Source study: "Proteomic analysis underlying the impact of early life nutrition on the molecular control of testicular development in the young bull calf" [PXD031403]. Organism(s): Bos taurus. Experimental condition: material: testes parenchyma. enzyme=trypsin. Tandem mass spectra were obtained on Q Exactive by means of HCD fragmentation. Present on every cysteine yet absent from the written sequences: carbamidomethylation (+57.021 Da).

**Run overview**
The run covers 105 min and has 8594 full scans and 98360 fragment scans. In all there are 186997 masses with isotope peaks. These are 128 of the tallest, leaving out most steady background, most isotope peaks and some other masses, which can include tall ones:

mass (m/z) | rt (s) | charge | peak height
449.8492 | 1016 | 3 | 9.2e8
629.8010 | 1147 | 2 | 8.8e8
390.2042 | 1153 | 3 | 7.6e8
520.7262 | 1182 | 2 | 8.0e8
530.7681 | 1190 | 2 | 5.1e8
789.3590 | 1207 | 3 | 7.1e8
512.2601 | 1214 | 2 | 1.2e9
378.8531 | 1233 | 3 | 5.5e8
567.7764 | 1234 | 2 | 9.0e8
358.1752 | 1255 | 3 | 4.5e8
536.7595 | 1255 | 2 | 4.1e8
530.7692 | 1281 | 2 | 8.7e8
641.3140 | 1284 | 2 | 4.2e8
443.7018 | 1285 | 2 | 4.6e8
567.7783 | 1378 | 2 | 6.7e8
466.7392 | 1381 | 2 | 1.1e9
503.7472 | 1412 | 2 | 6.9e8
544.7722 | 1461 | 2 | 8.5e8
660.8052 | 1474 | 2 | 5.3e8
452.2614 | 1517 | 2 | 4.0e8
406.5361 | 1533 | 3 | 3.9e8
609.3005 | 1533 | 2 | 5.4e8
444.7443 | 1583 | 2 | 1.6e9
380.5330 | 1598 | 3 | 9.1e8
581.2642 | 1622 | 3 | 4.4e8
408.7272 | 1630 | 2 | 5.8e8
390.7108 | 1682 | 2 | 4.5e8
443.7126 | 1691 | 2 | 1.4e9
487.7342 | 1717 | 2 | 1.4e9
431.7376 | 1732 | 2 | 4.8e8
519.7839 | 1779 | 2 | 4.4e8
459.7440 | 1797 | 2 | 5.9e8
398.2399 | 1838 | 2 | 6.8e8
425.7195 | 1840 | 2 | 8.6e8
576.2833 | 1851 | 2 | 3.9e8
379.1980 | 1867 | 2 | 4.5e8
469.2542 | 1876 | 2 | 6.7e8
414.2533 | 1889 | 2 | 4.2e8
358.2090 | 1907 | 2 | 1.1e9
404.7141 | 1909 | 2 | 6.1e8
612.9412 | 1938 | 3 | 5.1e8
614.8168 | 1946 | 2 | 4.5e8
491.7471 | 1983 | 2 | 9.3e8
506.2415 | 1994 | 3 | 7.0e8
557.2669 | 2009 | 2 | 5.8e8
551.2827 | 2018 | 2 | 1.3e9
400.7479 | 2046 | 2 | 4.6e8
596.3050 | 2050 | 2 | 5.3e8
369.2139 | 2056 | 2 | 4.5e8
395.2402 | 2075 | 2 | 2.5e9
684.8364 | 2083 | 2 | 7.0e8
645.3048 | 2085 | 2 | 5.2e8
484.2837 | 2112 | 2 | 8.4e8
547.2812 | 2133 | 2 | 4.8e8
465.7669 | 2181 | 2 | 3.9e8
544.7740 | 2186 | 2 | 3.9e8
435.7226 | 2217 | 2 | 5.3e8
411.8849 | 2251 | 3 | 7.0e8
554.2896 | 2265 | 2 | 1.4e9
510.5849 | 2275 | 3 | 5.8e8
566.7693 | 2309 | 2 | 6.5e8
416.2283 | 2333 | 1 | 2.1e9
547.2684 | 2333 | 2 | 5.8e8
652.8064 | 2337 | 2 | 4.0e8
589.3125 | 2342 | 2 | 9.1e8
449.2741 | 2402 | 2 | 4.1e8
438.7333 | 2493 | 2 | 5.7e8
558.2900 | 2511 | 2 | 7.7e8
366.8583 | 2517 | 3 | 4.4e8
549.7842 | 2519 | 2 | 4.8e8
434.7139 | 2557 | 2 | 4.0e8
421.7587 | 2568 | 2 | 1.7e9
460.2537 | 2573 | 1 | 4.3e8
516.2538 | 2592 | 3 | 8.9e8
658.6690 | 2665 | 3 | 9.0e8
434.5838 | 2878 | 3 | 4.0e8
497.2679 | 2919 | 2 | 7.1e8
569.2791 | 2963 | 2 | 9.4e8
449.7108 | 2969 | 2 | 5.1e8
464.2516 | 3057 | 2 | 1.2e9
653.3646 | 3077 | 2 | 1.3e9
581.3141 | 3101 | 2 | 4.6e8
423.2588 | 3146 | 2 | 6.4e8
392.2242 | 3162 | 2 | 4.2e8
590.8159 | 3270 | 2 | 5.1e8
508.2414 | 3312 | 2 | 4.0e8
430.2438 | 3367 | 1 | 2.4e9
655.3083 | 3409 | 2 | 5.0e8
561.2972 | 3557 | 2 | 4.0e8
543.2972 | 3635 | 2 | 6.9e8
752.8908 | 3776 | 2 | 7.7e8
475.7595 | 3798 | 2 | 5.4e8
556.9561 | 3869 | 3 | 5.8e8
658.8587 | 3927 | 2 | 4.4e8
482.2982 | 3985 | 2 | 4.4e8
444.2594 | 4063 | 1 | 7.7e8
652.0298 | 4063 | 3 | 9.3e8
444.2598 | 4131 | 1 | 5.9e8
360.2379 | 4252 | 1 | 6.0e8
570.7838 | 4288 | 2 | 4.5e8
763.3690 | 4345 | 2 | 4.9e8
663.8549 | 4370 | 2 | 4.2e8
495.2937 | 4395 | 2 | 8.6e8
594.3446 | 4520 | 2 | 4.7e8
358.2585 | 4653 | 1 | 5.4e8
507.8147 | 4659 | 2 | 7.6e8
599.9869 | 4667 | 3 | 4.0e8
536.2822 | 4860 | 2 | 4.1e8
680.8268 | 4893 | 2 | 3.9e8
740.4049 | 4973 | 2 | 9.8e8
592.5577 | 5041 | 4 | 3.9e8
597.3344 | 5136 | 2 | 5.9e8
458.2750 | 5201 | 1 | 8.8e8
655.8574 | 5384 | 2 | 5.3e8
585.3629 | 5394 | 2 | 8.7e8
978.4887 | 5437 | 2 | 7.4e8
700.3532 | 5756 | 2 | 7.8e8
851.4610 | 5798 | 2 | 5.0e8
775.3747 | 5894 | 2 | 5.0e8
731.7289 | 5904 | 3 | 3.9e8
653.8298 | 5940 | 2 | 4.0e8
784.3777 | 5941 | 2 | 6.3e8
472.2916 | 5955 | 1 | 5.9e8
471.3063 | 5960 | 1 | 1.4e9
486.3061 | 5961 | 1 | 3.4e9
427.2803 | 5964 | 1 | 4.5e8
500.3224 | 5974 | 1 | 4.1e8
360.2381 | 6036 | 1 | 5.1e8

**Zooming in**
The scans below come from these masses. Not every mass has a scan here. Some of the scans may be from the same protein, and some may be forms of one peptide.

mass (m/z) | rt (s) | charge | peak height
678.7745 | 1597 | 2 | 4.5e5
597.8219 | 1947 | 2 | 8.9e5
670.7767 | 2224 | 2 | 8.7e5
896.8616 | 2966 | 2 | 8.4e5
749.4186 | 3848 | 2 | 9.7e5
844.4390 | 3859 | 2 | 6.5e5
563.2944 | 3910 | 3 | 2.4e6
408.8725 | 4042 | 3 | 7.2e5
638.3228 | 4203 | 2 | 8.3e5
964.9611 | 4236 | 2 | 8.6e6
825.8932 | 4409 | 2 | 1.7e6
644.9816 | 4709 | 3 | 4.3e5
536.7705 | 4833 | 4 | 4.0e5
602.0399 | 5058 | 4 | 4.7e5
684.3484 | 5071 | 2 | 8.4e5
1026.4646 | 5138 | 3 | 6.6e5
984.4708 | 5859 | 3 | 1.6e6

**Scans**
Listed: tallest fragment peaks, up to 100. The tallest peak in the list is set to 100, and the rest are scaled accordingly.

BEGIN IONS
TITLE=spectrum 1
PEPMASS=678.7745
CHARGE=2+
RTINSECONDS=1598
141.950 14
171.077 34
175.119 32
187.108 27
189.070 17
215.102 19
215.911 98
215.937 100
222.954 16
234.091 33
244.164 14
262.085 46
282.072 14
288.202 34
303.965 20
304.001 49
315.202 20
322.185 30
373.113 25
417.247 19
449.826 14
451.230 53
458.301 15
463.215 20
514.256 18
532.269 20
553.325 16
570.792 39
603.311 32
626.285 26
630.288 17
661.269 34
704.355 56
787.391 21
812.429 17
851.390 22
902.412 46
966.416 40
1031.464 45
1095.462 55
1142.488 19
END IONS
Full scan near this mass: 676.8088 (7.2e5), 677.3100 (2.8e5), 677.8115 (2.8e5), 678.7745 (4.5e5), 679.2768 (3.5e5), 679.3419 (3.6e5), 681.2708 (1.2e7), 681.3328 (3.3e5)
Top hit: CTEDM[+15.9949]TADELR, confident
From: TAR DNA-binding protein 43 (TARDBP, G3MX91)
Peaks accounted for:
175.119	y1
234.091	a2
262.085	b2
288.202	y2
373.113	b3-H2O
417.247	y3
514.256	y4-H2O
532.269	y4
603.311	y5
704.355	y6
787.391	y7-CH4SO
851.390	y7
966.416	y8
1031.464	y9-CH4SO
1095.462	y9

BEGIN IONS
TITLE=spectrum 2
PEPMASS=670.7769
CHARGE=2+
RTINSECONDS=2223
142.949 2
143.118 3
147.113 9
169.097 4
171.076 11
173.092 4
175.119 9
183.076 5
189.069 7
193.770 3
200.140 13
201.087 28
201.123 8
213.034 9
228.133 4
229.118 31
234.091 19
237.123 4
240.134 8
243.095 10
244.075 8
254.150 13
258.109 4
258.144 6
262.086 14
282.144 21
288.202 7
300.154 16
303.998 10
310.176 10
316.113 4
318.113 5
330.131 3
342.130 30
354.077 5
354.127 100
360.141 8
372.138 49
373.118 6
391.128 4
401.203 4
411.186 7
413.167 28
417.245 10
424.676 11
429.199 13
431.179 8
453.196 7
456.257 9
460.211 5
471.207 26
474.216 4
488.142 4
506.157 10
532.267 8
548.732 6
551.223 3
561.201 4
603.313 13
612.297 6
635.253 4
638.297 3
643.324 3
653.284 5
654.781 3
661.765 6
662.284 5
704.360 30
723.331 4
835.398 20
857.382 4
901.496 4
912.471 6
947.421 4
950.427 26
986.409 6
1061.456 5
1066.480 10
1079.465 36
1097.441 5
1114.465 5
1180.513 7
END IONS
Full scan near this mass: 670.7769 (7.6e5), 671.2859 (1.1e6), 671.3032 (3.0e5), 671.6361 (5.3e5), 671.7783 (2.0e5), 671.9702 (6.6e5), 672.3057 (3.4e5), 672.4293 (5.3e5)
Relative to scan 1, this peptide measures about 16.00 Da lighter. Shared peaks include scan 1's b2, y1, y2, y3, y4, y5 and y6. Moved by the same mass: scan 1's y7 to 835.398, y8 to 950.427, y9 to 1079.465.
Top hit: CTEDMTADELR, confident
From: TAR DNA-binding protein 43 (TARDBP, G3MX91)
Peaks accounted for:
175.119	y1
234.091	a2
244.075	b2-H2O
262.086	b2
288.202	y2
316.113	ADE internal
373.118	b3-H2O
391.128	b3
417.245	y3
429.199	ADEL internal
488.142	b4-H2O
506.157	b4
532.267	y4
603.313	y5
661.765	p-H2O^2
704.360	y6
835.398	y7
950.427	y8
1061.456	y9-H2O
1079.465	y9
1180.513	y10

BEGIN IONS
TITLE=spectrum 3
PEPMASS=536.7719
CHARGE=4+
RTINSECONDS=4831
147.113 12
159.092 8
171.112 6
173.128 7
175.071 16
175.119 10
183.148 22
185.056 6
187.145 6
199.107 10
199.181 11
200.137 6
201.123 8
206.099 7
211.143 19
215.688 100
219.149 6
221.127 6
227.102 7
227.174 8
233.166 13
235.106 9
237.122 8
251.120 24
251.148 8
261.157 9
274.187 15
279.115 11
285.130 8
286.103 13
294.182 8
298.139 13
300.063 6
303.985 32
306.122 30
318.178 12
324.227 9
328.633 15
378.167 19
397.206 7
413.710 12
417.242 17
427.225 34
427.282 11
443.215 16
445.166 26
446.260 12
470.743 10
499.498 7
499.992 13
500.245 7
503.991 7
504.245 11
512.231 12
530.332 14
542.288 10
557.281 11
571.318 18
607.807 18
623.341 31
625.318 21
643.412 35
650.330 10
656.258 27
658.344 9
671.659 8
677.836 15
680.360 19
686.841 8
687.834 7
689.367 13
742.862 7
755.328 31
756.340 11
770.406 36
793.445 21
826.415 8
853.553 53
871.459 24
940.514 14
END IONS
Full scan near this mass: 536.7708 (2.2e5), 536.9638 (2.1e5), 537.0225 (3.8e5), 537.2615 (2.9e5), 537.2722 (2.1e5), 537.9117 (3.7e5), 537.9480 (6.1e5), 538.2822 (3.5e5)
Top hit: IPEAVDFGTTSSLHFVHMR, confident
From: G-rich sequence factor 1 (GRSF1, A0AAF6DM24)
Peaks accounted for:
175.119	y1
183.148	a2
211.143	b2
413.710	y6^2
443.215	y3
542.288	y4
557.281	y9^2
607.807	y10^2
625.318	b6
677.836	y12-H2O^2
686.841	y12^2
826.415	y6
Likely also present: MFLSFPTTK (2+), giving y1 147.113, b2 279.115, y4 446.260, y6 680.360, y7 793.445, y8 940.514

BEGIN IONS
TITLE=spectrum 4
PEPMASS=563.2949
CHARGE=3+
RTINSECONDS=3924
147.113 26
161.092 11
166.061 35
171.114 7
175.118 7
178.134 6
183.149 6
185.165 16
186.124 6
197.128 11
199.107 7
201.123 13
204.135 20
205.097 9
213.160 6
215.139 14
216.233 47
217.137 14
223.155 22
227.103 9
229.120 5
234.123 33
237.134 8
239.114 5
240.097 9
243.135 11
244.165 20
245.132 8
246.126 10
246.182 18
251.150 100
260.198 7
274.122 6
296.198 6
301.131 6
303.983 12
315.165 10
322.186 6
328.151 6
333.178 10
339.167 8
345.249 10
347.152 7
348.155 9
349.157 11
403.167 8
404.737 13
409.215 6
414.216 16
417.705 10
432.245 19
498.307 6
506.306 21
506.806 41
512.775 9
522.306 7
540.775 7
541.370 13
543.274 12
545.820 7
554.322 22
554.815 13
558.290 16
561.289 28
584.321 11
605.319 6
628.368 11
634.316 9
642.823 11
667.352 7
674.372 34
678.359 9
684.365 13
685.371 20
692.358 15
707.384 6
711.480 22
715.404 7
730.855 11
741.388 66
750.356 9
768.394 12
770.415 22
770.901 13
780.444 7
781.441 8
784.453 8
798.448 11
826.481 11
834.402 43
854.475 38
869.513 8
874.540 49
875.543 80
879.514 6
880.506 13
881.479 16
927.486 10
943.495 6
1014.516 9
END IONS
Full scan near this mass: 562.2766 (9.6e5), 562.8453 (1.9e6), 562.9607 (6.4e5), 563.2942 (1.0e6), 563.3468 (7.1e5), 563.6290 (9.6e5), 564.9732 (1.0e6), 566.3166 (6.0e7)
Top hit: IREVADGLCLEVEGK, confident
From: Translationally-controlled tumor protein (TPT1, Q5E984)
Peaks accounted for:
147.113	y1
186.124	y2-H2O
204.135	y2
315.165	y3-H2O
333.178	y3
403.167	CLE internal
417.705	y7^2
432.245	y4
498.307	b4
543.274	y5-H2O
561.289	y5
674.372	y6
678.359	b12^2
684.365	b6
741.388	b7
826.481	a8
834.402	y7
854.475	b8
1014.516	b9
Likely also present: TPEIYLAYR (2+), giving y1 175.118, b2 199.107, b3 328.151, y4 522.306, y5 685.371, y6 798.448

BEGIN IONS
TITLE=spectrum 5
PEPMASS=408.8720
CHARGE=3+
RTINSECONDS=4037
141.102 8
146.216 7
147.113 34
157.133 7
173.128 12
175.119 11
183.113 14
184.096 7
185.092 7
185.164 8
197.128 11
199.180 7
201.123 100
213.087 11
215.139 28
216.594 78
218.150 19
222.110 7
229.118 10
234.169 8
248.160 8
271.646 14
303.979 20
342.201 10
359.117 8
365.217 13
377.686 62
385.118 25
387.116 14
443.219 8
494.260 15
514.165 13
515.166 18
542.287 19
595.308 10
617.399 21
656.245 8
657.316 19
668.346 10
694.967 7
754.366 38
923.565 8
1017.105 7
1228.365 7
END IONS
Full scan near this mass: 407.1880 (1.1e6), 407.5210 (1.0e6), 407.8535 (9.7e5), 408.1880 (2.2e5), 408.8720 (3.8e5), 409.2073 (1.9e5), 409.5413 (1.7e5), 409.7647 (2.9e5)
Top hit: DLELPDVHMR, confident
From: Polyhomeotic homolog 2 (PHC2, E1BFG7)
Peaks accounted for:
175.119	y1
201.123	a2
222.110	y3^2
229.118	b2
271.646	y4^2
377.686	y6^2
443.219	y3
542.287	y4
657.316	y5
754.366	y6

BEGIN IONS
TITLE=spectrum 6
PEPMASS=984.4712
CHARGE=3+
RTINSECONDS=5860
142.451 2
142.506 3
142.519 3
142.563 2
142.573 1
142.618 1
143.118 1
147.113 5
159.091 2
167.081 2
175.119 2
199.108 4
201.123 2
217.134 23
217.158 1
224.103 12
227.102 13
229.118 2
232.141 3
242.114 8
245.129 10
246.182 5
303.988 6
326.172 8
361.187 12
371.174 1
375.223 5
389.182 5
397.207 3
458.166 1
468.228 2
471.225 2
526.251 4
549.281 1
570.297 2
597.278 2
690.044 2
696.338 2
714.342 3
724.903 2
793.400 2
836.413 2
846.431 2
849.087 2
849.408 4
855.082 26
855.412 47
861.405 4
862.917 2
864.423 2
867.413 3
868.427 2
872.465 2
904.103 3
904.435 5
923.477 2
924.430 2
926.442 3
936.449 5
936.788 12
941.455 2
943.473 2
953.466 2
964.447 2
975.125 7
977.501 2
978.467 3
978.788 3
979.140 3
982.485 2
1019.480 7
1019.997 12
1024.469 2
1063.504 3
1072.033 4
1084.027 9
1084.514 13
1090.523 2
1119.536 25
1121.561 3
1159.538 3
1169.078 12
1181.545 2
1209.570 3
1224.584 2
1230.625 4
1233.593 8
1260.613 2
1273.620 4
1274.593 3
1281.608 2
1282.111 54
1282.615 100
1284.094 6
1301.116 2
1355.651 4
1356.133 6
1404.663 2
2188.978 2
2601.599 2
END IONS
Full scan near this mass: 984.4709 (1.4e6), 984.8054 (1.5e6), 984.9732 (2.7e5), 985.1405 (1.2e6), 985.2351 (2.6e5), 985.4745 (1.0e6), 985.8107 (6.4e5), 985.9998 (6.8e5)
Top hit: GSPFPEVAESVQQELESYRAQEDEVK, probable
From: Sec1 family domain-containing protein 1 (SCFD1, A0AAA9RXC4)
Peaks accounted for:
147.113	y1
224.103	b3-H2O
242.114	b3
246.182	y2
326.172	PEV internal
361.187	a4
371.174	b4-H2O
375.223	y3
389.182	b4
397.207	PEVA internal
468.228	b5-H2O
471.225	PFPE internal
526.251	PEVAE internal
570.297	PFPEV internal
597.278	b6-H2O
696.338	b7-H2O
714.342	b7
904.103	y23^3
904.435	y23^3 iso1
926.442	y15^2
936.449	y24^3
936.788	y24^3 iso1
978.467	p-H2O^3
978.788	p-NH3^3
1019.480	y17^2
1084.027	y18^2
1119.536	y19^2
1169.078	y20^2
1224.584	y10
1233.593	y21^2
1273.620	y22-NH3^2
1282.111	y22^2
1282.615	y22^2 iso1
1355.651	y23^2

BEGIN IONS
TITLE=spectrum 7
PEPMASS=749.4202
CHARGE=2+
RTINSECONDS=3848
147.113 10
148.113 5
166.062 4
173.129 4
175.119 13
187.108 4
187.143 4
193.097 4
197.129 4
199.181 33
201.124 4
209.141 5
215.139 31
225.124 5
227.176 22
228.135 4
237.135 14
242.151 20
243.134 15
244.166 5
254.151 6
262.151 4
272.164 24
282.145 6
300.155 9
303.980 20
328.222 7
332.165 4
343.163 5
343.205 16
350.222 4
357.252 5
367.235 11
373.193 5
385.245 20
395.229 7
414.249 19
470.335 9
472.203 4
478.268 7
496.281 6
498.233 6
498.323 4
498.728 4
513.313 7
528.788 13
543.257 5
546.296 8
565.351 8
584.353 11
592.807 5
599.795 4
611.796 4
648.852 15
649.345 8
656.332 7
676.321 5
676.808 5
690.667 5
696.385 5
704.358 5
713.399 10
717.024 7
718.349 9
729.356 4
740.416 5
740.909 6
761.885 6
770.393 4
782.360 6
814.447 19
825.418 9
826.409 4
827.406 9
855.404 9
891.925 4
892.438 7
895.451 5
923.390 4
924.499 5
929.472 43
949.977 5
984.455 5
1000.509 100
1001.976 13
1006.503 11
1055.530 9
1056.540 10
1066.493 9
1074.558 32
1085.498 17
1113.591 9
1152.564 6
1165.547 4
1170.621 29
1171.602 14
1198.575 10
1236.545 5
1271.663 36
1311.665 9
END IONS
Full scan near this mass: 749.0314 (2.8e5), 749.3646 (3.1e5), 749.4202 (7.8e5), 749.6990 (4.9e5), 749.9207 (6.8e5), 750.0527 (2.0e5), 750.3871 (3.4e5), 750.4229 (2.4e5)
Top hit: ILTGIADTEAVAAPR, confident
From: Proprotein convertase subtilisin/kexin type 1 inhibitor (PCSK1N, F6Q794)
Peaks accounted for:
175.119	y1
187.143	LT-CO internal
197.129	LT-H2O internal
199.181	a2
215.139	LT internal
227.176	b2
242.151	GIA internal
254.151	LTG-H2O internal
272.164	LTG internal
300.155	IAD internal
328.222	b3
343.205	y3
357.252	a4
367.235	b4-H2O
385.245	b4
414.249	y4
470.335	a5
496.281	y5-NH3
498.323	b5
513.313	y5
584.353	y6
713.399	y7
740.416	p-H2O^2
740.909	p-NH3^2
814.447	y8
929.472	y9
1000.509	y10
1113.591	y11
1170.621	y12
1271.663	y13

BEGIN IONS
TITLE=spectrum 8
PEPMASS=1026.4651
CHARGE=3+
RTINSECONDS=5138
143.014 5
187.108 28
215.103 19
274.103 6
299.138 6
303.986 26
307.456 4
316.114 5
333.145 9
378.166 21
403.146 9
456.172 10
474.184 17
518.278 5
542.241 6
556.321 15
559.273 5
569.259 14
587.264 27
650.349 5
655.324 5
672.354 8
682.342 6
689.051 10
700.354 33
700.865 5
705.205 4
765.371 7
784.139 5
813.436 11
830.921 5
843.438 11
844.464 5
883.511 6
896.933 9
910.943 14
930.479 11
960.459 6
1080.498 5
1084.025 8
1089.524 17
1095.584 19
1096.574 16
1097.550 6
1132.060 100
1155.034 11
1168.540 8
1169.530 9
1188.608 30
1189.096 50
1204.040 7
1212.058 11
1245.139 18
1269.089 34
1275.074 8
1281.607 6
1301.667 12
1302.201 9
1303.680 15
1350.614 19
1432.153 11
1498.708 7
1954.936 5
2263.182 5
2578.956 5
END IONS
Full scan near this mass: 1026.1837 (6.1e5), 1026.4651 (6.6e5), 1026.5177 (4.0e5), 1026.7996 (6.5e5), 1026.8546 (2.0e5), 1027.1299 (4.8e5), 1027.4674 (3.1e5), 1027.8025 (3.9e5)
Top hit: DVYYNNMEEVCGGDKPYLSPDILEEK, confident
From: Atlastin GTPase 3 (ATL3, A0AAA9TZB6)
Peaks accounted for:
187.108	a2
215.103	b2
378.166	b3
518.278	y4
830.921	y15^2
843.438	y7
910.943	y16^2
930.479	y8
960.459	y17^2
1080.498	y19-H2O^2
1089.524	y19^2
1155.034	y20^2
1188.608	y10-H2O
1212.058	y21^2
1269.089	y22^2
1303.680	y11
1350.614	y23^2
1432.153	y24^2

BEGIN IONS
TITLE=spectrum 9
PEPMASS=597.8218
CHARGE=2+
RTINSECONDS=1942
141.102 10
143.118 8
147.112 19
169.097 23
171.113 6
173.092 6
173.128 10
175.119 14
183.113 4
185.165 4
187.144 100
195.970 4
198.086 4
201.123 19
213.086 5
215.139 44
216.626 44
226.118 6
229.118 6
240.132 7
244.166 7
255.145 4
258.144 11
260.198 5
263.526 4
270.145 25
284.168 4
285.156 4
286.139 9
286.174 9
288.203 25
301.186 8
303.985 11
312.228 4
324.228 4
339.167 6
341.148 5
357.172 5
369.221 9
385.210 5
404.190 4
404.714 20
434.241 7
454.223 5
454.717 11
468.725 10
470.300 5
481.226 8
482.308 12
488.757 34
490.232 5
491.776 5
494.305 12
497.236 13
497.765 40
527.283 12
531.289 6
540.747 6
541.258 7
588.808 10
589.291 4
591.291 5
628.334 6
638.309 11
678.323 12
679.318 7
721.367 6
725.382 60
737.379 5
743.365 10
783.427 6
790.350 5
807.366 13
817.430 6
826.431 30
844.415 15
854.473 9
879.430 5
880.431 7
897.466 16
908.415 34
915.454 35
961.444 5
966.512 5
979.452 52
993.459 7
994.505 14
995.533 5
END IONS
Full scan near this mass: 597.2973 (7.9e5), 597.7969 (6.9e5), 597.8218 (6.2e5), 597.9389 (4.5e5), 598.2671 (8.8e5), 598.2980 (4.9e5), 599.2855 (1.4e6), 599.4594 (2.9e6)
Top hit: LSPATPTPEGPK, confident
From: Zinc finger protein 687 (ZNF687, A0AAA9TCS3)
Peaks accounted for:
147.112	y1
173.128	a2
183.113	b2-H2O
201.123	b2
244.166	y2
270.145	PAT internal
301.186	y3
404.714	y8-H2O^2
488.757	y10-H2O^2
497.765	y10^2
527.283	y5
628.334	y6
725.382	y7
826.431	y8
880.431	y9-NH3
897.466	y9

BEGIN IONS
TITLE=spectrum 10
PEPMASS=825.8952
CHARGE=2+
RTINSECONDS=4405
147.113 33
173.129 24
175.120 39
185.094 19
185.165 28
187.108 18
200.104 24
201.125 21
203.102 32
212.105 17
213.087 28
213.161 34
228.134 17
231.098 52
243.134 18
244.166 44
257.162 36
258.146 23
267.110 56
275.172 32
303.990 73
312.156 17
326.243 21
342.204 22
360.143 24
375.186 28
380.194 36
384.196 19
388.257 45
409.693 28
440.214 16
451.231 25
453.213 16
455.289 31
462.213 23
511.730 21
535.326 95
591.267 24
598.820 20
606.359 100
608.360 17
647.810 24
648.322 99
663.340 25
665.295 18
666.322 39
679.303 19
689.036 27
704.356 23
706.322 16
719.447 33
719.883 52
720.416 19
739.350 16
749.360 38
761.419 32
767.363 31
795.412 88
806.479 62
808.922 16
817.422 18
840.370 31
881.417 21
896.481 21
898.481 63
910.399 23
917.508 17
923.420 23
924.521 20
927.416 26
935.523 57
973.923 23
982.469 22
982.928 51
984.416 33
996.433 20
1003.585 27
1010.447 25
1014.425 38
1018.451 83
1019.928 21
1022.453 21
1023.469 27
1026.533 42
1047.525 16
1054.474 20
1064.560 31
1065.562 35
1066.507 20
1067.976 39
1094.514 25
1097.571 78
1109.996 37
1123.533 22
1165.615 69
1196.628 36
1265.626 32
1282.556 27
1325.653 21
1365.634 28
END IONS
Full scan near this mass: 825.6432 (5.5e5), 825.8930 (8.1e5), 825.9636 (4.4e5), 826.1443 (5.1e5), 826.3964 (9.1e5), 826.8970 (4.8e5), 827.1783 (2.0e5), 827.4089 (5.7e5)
Top hit: no peptide assigned
Part of the spectrum fits: HEIASQTCSPDVSHEGTQAVTEESIAFLQK (4+), giving y1 147.113, b2 267.110, y2 275.172, b3 380.194, y3 388.257, b4 451.231, y4 535.326, y5 606.359, b6 666.322, y6 719.447, b7 767.363, y7 806.479, y8 935.523, b9 1014.425, y9 1064.560, y10 1165.615

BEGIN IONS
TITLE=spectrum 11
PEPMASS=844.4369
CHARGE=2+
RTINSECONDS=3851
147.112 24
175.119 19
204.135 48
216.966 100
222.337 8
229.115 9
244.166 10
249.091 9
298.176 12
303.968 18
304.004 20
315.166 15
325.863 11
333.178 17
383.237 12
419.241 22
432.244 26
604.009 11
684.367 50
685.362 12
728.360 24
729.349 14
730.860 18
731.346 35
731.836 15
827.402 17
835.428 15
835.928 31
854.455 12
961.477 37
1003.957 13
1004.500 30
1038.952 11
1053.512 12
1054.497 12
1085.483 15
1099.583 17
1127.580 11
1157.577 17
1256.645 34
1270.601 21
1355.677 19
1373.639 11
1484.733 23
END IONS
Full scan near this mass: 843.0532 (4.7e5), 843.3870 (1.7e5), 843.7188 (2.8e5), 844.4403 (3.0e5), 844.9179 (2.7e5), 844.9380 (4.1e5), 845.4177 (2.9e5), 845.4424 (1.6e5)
Same neutral mass as scan 4, at another charge. Shared peaks include scan 4's b6, y1, y2, y3 and y4.
Top hit: IREVADGLCLEVEGK, probable
From: Translationally-controlled tumor protein (TPT1, Q5E984)
Peaks accounted for:
147.112	y1
204.135	y2
315.166	y3-H2O
333.178	y3
432.244	y4
684.367	b6
835.428	p-H2O^2
835.928	p-NH3^2
1004.500	y9
1099.583	a10
1127.580	b10
1256.645	b11
1355.677	b12
1484.733	b13

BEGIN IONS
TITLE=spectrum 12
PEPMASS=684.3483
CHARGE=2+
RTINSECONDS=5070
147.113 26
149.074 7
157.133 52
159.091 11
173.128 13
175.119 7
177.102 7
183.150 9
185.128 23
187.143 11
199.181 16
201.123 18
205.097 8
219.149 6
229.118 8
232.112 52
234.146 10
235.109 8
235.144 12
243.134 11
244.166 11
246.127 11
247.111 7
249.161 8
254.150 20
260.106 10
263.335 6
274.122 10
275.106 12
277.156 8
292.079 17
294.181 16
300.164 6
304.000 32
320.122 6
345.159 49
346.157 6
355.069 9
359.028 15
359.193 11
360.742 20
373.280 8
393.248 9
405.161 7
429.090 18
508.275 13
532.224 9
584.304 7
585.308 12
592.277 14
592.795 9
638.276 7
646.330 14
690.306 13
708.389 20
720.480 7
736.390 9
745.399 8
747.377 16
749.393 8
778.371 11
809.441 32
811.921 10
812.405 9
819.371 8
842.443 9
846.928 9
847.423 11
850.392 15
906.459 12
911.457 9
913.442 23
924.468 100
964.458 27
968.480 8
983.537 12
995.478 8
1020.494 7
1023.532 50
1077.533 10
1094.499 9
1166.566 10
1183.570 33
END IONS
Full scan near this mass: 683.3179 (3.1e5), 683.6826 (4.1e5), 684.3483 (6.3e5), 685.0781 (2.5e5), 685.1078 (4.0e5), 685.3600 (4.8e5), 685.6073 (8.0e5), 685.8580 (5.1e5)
Top hit: ALCVDTSLDVFK, confident
From: Dehydrogenase/reductase (SDR family) member 7 (DHRS7, Q24K14)
Peaks accounted for:
147.113	y1
157.133	a2
185.128	b2
277.156	y2-NH3
294.181	y2
345.159	b3
393.248	y3
508.275	y4
708.389	y6
809.441	y7
906.459	y8-H2O
924.468	y8
1023.532	y9
1183.570	y10

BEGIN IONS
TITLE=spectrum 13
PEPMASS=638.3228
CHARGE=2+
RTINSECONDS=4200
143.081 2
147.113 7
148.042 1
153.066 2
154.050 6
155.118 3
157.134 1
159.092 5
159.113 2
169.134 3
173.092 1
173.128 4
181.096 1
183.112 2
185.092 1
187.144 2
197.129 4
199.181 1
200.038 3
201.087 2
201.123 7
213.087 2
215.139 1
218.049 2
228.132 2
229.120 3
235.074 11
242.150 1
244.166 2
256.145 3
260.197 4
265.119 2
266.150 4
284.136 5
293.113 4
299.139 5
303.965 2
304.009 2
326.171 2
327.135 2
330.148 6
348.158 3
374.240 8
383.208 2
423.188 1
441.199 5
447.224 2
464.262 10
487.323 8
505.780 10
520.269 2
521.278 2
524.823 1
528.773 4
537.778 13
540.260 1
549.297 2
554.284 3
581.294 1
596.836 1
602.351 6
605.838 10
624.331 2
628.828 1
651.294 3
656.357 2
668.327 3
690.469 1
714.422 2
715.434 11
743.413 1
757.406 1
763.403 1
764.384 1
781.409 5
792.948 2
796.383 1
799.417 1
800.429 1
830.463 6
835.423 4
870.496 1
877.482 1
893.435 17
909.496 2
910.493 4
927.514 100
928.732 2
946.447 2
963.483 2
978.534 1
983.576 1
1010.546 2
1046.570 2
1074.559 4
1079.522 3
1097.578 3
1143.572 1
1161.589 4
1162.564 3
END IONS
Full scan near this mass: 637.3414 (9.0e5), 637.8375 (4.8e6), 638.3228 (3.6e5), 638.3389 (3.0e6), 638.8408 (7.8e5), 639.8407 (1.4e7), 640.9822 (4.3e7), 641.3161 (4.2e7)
Top hit: VPWPGDFGTTAK, probable
From: Cadherin EGF LAG seven-pass G-type receptor 2 (CELSR2, G3MXZ5)
Peaks accounted for:
147.113	y1
159.092	Imm-W
169.134	a2
197.129	b2
201.123	y2-NH3
383.208	b3
447.224	y9^2
540.260	y10^2
624.331	y6
796.383	y8
893.435	y9
1079.522	y10

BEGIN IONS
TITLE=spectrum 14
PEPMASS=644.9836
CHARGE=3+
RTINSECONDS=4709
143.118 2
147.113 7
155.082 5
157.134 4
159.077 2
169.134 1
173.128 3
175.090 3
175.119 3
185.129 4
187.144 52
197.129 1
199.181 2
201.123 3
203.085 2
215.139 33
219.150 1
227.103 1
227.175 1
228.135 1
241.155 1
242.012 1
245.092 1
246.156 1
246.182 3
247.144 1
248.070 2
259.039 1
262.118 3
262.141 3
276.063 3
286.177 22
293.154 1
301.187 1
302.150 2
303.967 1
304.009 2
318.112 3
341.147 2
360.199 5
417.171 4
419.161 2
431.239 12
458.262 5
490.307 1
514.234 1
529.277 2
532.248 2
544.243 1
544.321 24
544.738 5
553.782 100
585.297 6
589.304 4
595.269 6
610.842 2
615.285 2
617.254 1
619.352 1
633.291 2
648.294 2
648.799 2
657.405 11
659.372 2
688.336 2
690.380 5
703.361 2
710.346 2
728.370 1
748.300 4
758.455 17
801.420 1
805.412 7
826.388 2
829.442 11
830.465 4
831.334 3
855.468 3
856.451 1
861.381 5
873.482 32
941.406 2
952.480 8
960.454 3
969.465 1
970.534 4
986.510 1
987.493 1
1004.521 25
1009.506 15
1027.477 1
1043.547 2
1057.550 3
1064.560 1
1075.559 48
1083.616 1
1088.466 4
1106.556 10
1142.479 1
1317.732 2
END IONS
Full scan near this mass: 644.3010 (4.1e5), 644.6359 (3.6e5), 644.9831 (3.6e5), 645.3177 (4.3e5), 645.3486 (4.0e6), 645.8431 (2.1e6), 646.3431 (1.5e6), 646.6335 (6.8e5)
Top hit: DCPENPHIWLQLEGPK, probable
From: KH and NYN domain containing (KHNYN, A0AAA9SAU0)
Peaks accounted for:
147.113	y1
248.070	a2
276.063	b2
301.187	y3
610.842	y10^2
659.372	y11^2
829.442	y14^2
970.534	y8
1083.616	y9
1317.732	y11
Likely also present: LAPGFDAEMIVK (2+), giving b2 185.129, y2 246.182, y4 490.307, y5 619.352, y7 805.412, y8 952.480, y9 1009.506, y10 1106.556

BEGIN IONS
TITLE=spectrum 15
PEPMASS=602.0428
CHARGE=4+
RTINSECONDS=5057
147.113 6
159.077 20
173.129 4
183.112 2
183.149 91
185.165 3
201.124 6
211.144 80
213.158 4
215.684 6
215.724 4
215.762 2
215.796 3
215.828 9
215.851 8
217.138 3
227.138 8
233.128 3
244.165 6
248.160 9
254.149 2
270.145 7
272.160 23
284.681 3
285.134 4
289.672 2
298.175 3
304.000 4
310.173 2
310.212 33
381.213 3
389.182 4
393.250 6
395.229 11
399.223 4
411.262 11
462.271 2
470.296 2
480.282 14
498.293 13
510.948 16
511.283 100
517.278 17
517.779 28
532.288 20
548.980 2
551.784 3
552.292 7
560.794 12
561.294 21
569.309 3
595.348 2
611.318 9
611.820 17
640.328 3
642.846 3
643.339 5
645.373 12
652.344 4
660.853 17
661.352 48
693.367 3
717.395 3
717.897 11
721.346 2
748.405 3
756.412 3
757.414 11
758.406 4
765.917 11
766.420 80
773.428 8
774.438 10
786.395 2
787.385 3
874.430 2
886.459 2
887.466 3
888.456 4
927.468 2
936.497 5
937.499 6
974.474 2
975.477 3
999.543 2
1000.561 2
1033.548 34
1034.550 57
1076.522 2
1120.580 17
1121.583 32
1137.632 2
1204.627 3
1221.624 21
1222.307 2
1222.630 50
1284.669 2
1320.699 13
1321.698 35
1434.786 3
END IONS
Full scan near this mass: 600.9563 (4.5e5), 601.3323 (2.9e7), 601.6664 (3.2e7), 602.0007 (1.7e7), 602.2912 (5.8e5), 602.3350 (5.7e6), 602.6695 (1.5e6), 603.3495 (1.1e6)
Top hit: M[+15.9949]IIYRDLISHDEMFSDIYK, likely
From: Translationally-controlled tumor protein (TPT1, Q5E984), if the peptide is right
Peaks accounted for:
147.113	y1
233.128	a2
310.173	y2
517.779	b8^2
552.292	b9-H2O^2
561.294	b9^2
693.367	b5
1034.550	b8
1121.583	b9

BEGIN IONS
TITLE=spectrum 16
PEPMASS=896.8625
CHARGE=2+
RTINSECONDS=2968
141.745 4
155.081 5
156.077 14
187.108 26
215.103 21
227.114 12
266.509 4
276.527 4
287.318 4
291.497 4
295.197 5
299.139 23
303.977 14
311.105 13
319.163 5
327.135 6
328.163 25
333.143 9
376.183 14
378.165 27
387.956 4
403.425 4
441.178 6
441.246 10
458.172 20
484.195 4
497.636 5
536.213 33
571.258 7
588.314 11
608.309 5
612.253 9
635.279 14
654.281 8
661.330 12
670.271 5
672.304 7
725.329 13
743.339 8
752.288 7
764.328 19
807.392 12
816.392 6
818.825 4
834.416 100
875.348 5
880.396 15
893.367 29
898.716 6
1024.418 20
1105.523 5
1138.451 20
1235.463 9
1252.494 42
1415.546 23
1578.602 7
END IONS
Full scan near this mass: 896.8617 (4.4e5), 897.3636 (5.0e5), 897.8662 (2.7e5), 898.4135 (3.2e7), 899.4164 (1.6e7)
Top hit: DVYYNNMEEVCGGDK, confident
From: Atlastin GTPase 3 (ATL3, A0AAA9TZB6)
Peaks accounted for:
187.108	a2
215.103	b2
299.139	YY-CO internal
319.163	y3
327.135	YY internal
376.183	y4
378.165	b3
441.178	YYN internal
536.213	y5
635.279	y6
752.288	b6-NH3
764.328	y7
875.348	y8-H2O
893.367	y8
1024.418	y9
1138.451	y10
1235.463	y11-NH3
1252.494	y11
1415.546	y12
1578.602	y13

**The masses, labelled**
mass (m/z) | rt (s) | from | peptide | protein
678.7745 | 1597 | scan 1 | CTEDM[+15.9949]TADELR | TARDBP
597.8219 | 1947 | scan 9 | LSPATPTPEGPK | ZNF687
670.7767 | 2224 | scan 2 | CTEDMTADELR | TARDBP
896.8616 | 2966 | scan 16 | DVYYNNMEEVCGGDK | ATL3
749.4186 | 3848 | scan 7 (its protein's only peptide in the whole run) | ILTGIADTEAVAAPR | PCSK1N (rests on one peptide)
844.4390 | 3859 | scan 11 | IREVADGLCLEVEGK | TPT1
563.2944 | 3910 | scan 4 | IREVADGLCLEVEGK | TPT1
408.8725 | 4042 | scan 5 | DLELPDVHMR | PHC2
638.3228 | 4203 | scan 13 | VPWPGDFGTTAK | CELSR2
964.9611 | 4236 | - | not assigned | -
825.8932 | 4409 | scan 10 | not assigned | -
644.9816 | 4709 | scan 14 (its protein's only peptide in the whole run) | DCPENPHIWLQLEGPK | KHNYN (rests on one peptide)
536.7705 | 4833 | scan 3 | IPEAVDFGTTSSLHFVHMR | GRSF1
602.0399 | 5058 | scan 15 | M[+15.9949]IIYRDLISHDEMFSDIYK (uncertain) | TPT1, if the peptide is right
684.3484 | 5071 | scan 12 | ALCVDTSLDVFK | DHRS7
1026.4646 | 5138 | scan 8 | DVYYNNMEEVCGGDKPYLSPDILEEK | ATL3
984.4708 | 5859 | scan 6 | GSPFPEVAESVQQELESYRAQEDEVK | SCFD1

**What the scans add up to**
- Scans 8 and 16: 2 peptides of Atlastin GTPase 3 (ATL3, A0AAA9TZB6). These scans cover residues 442-467 of its 622 residues.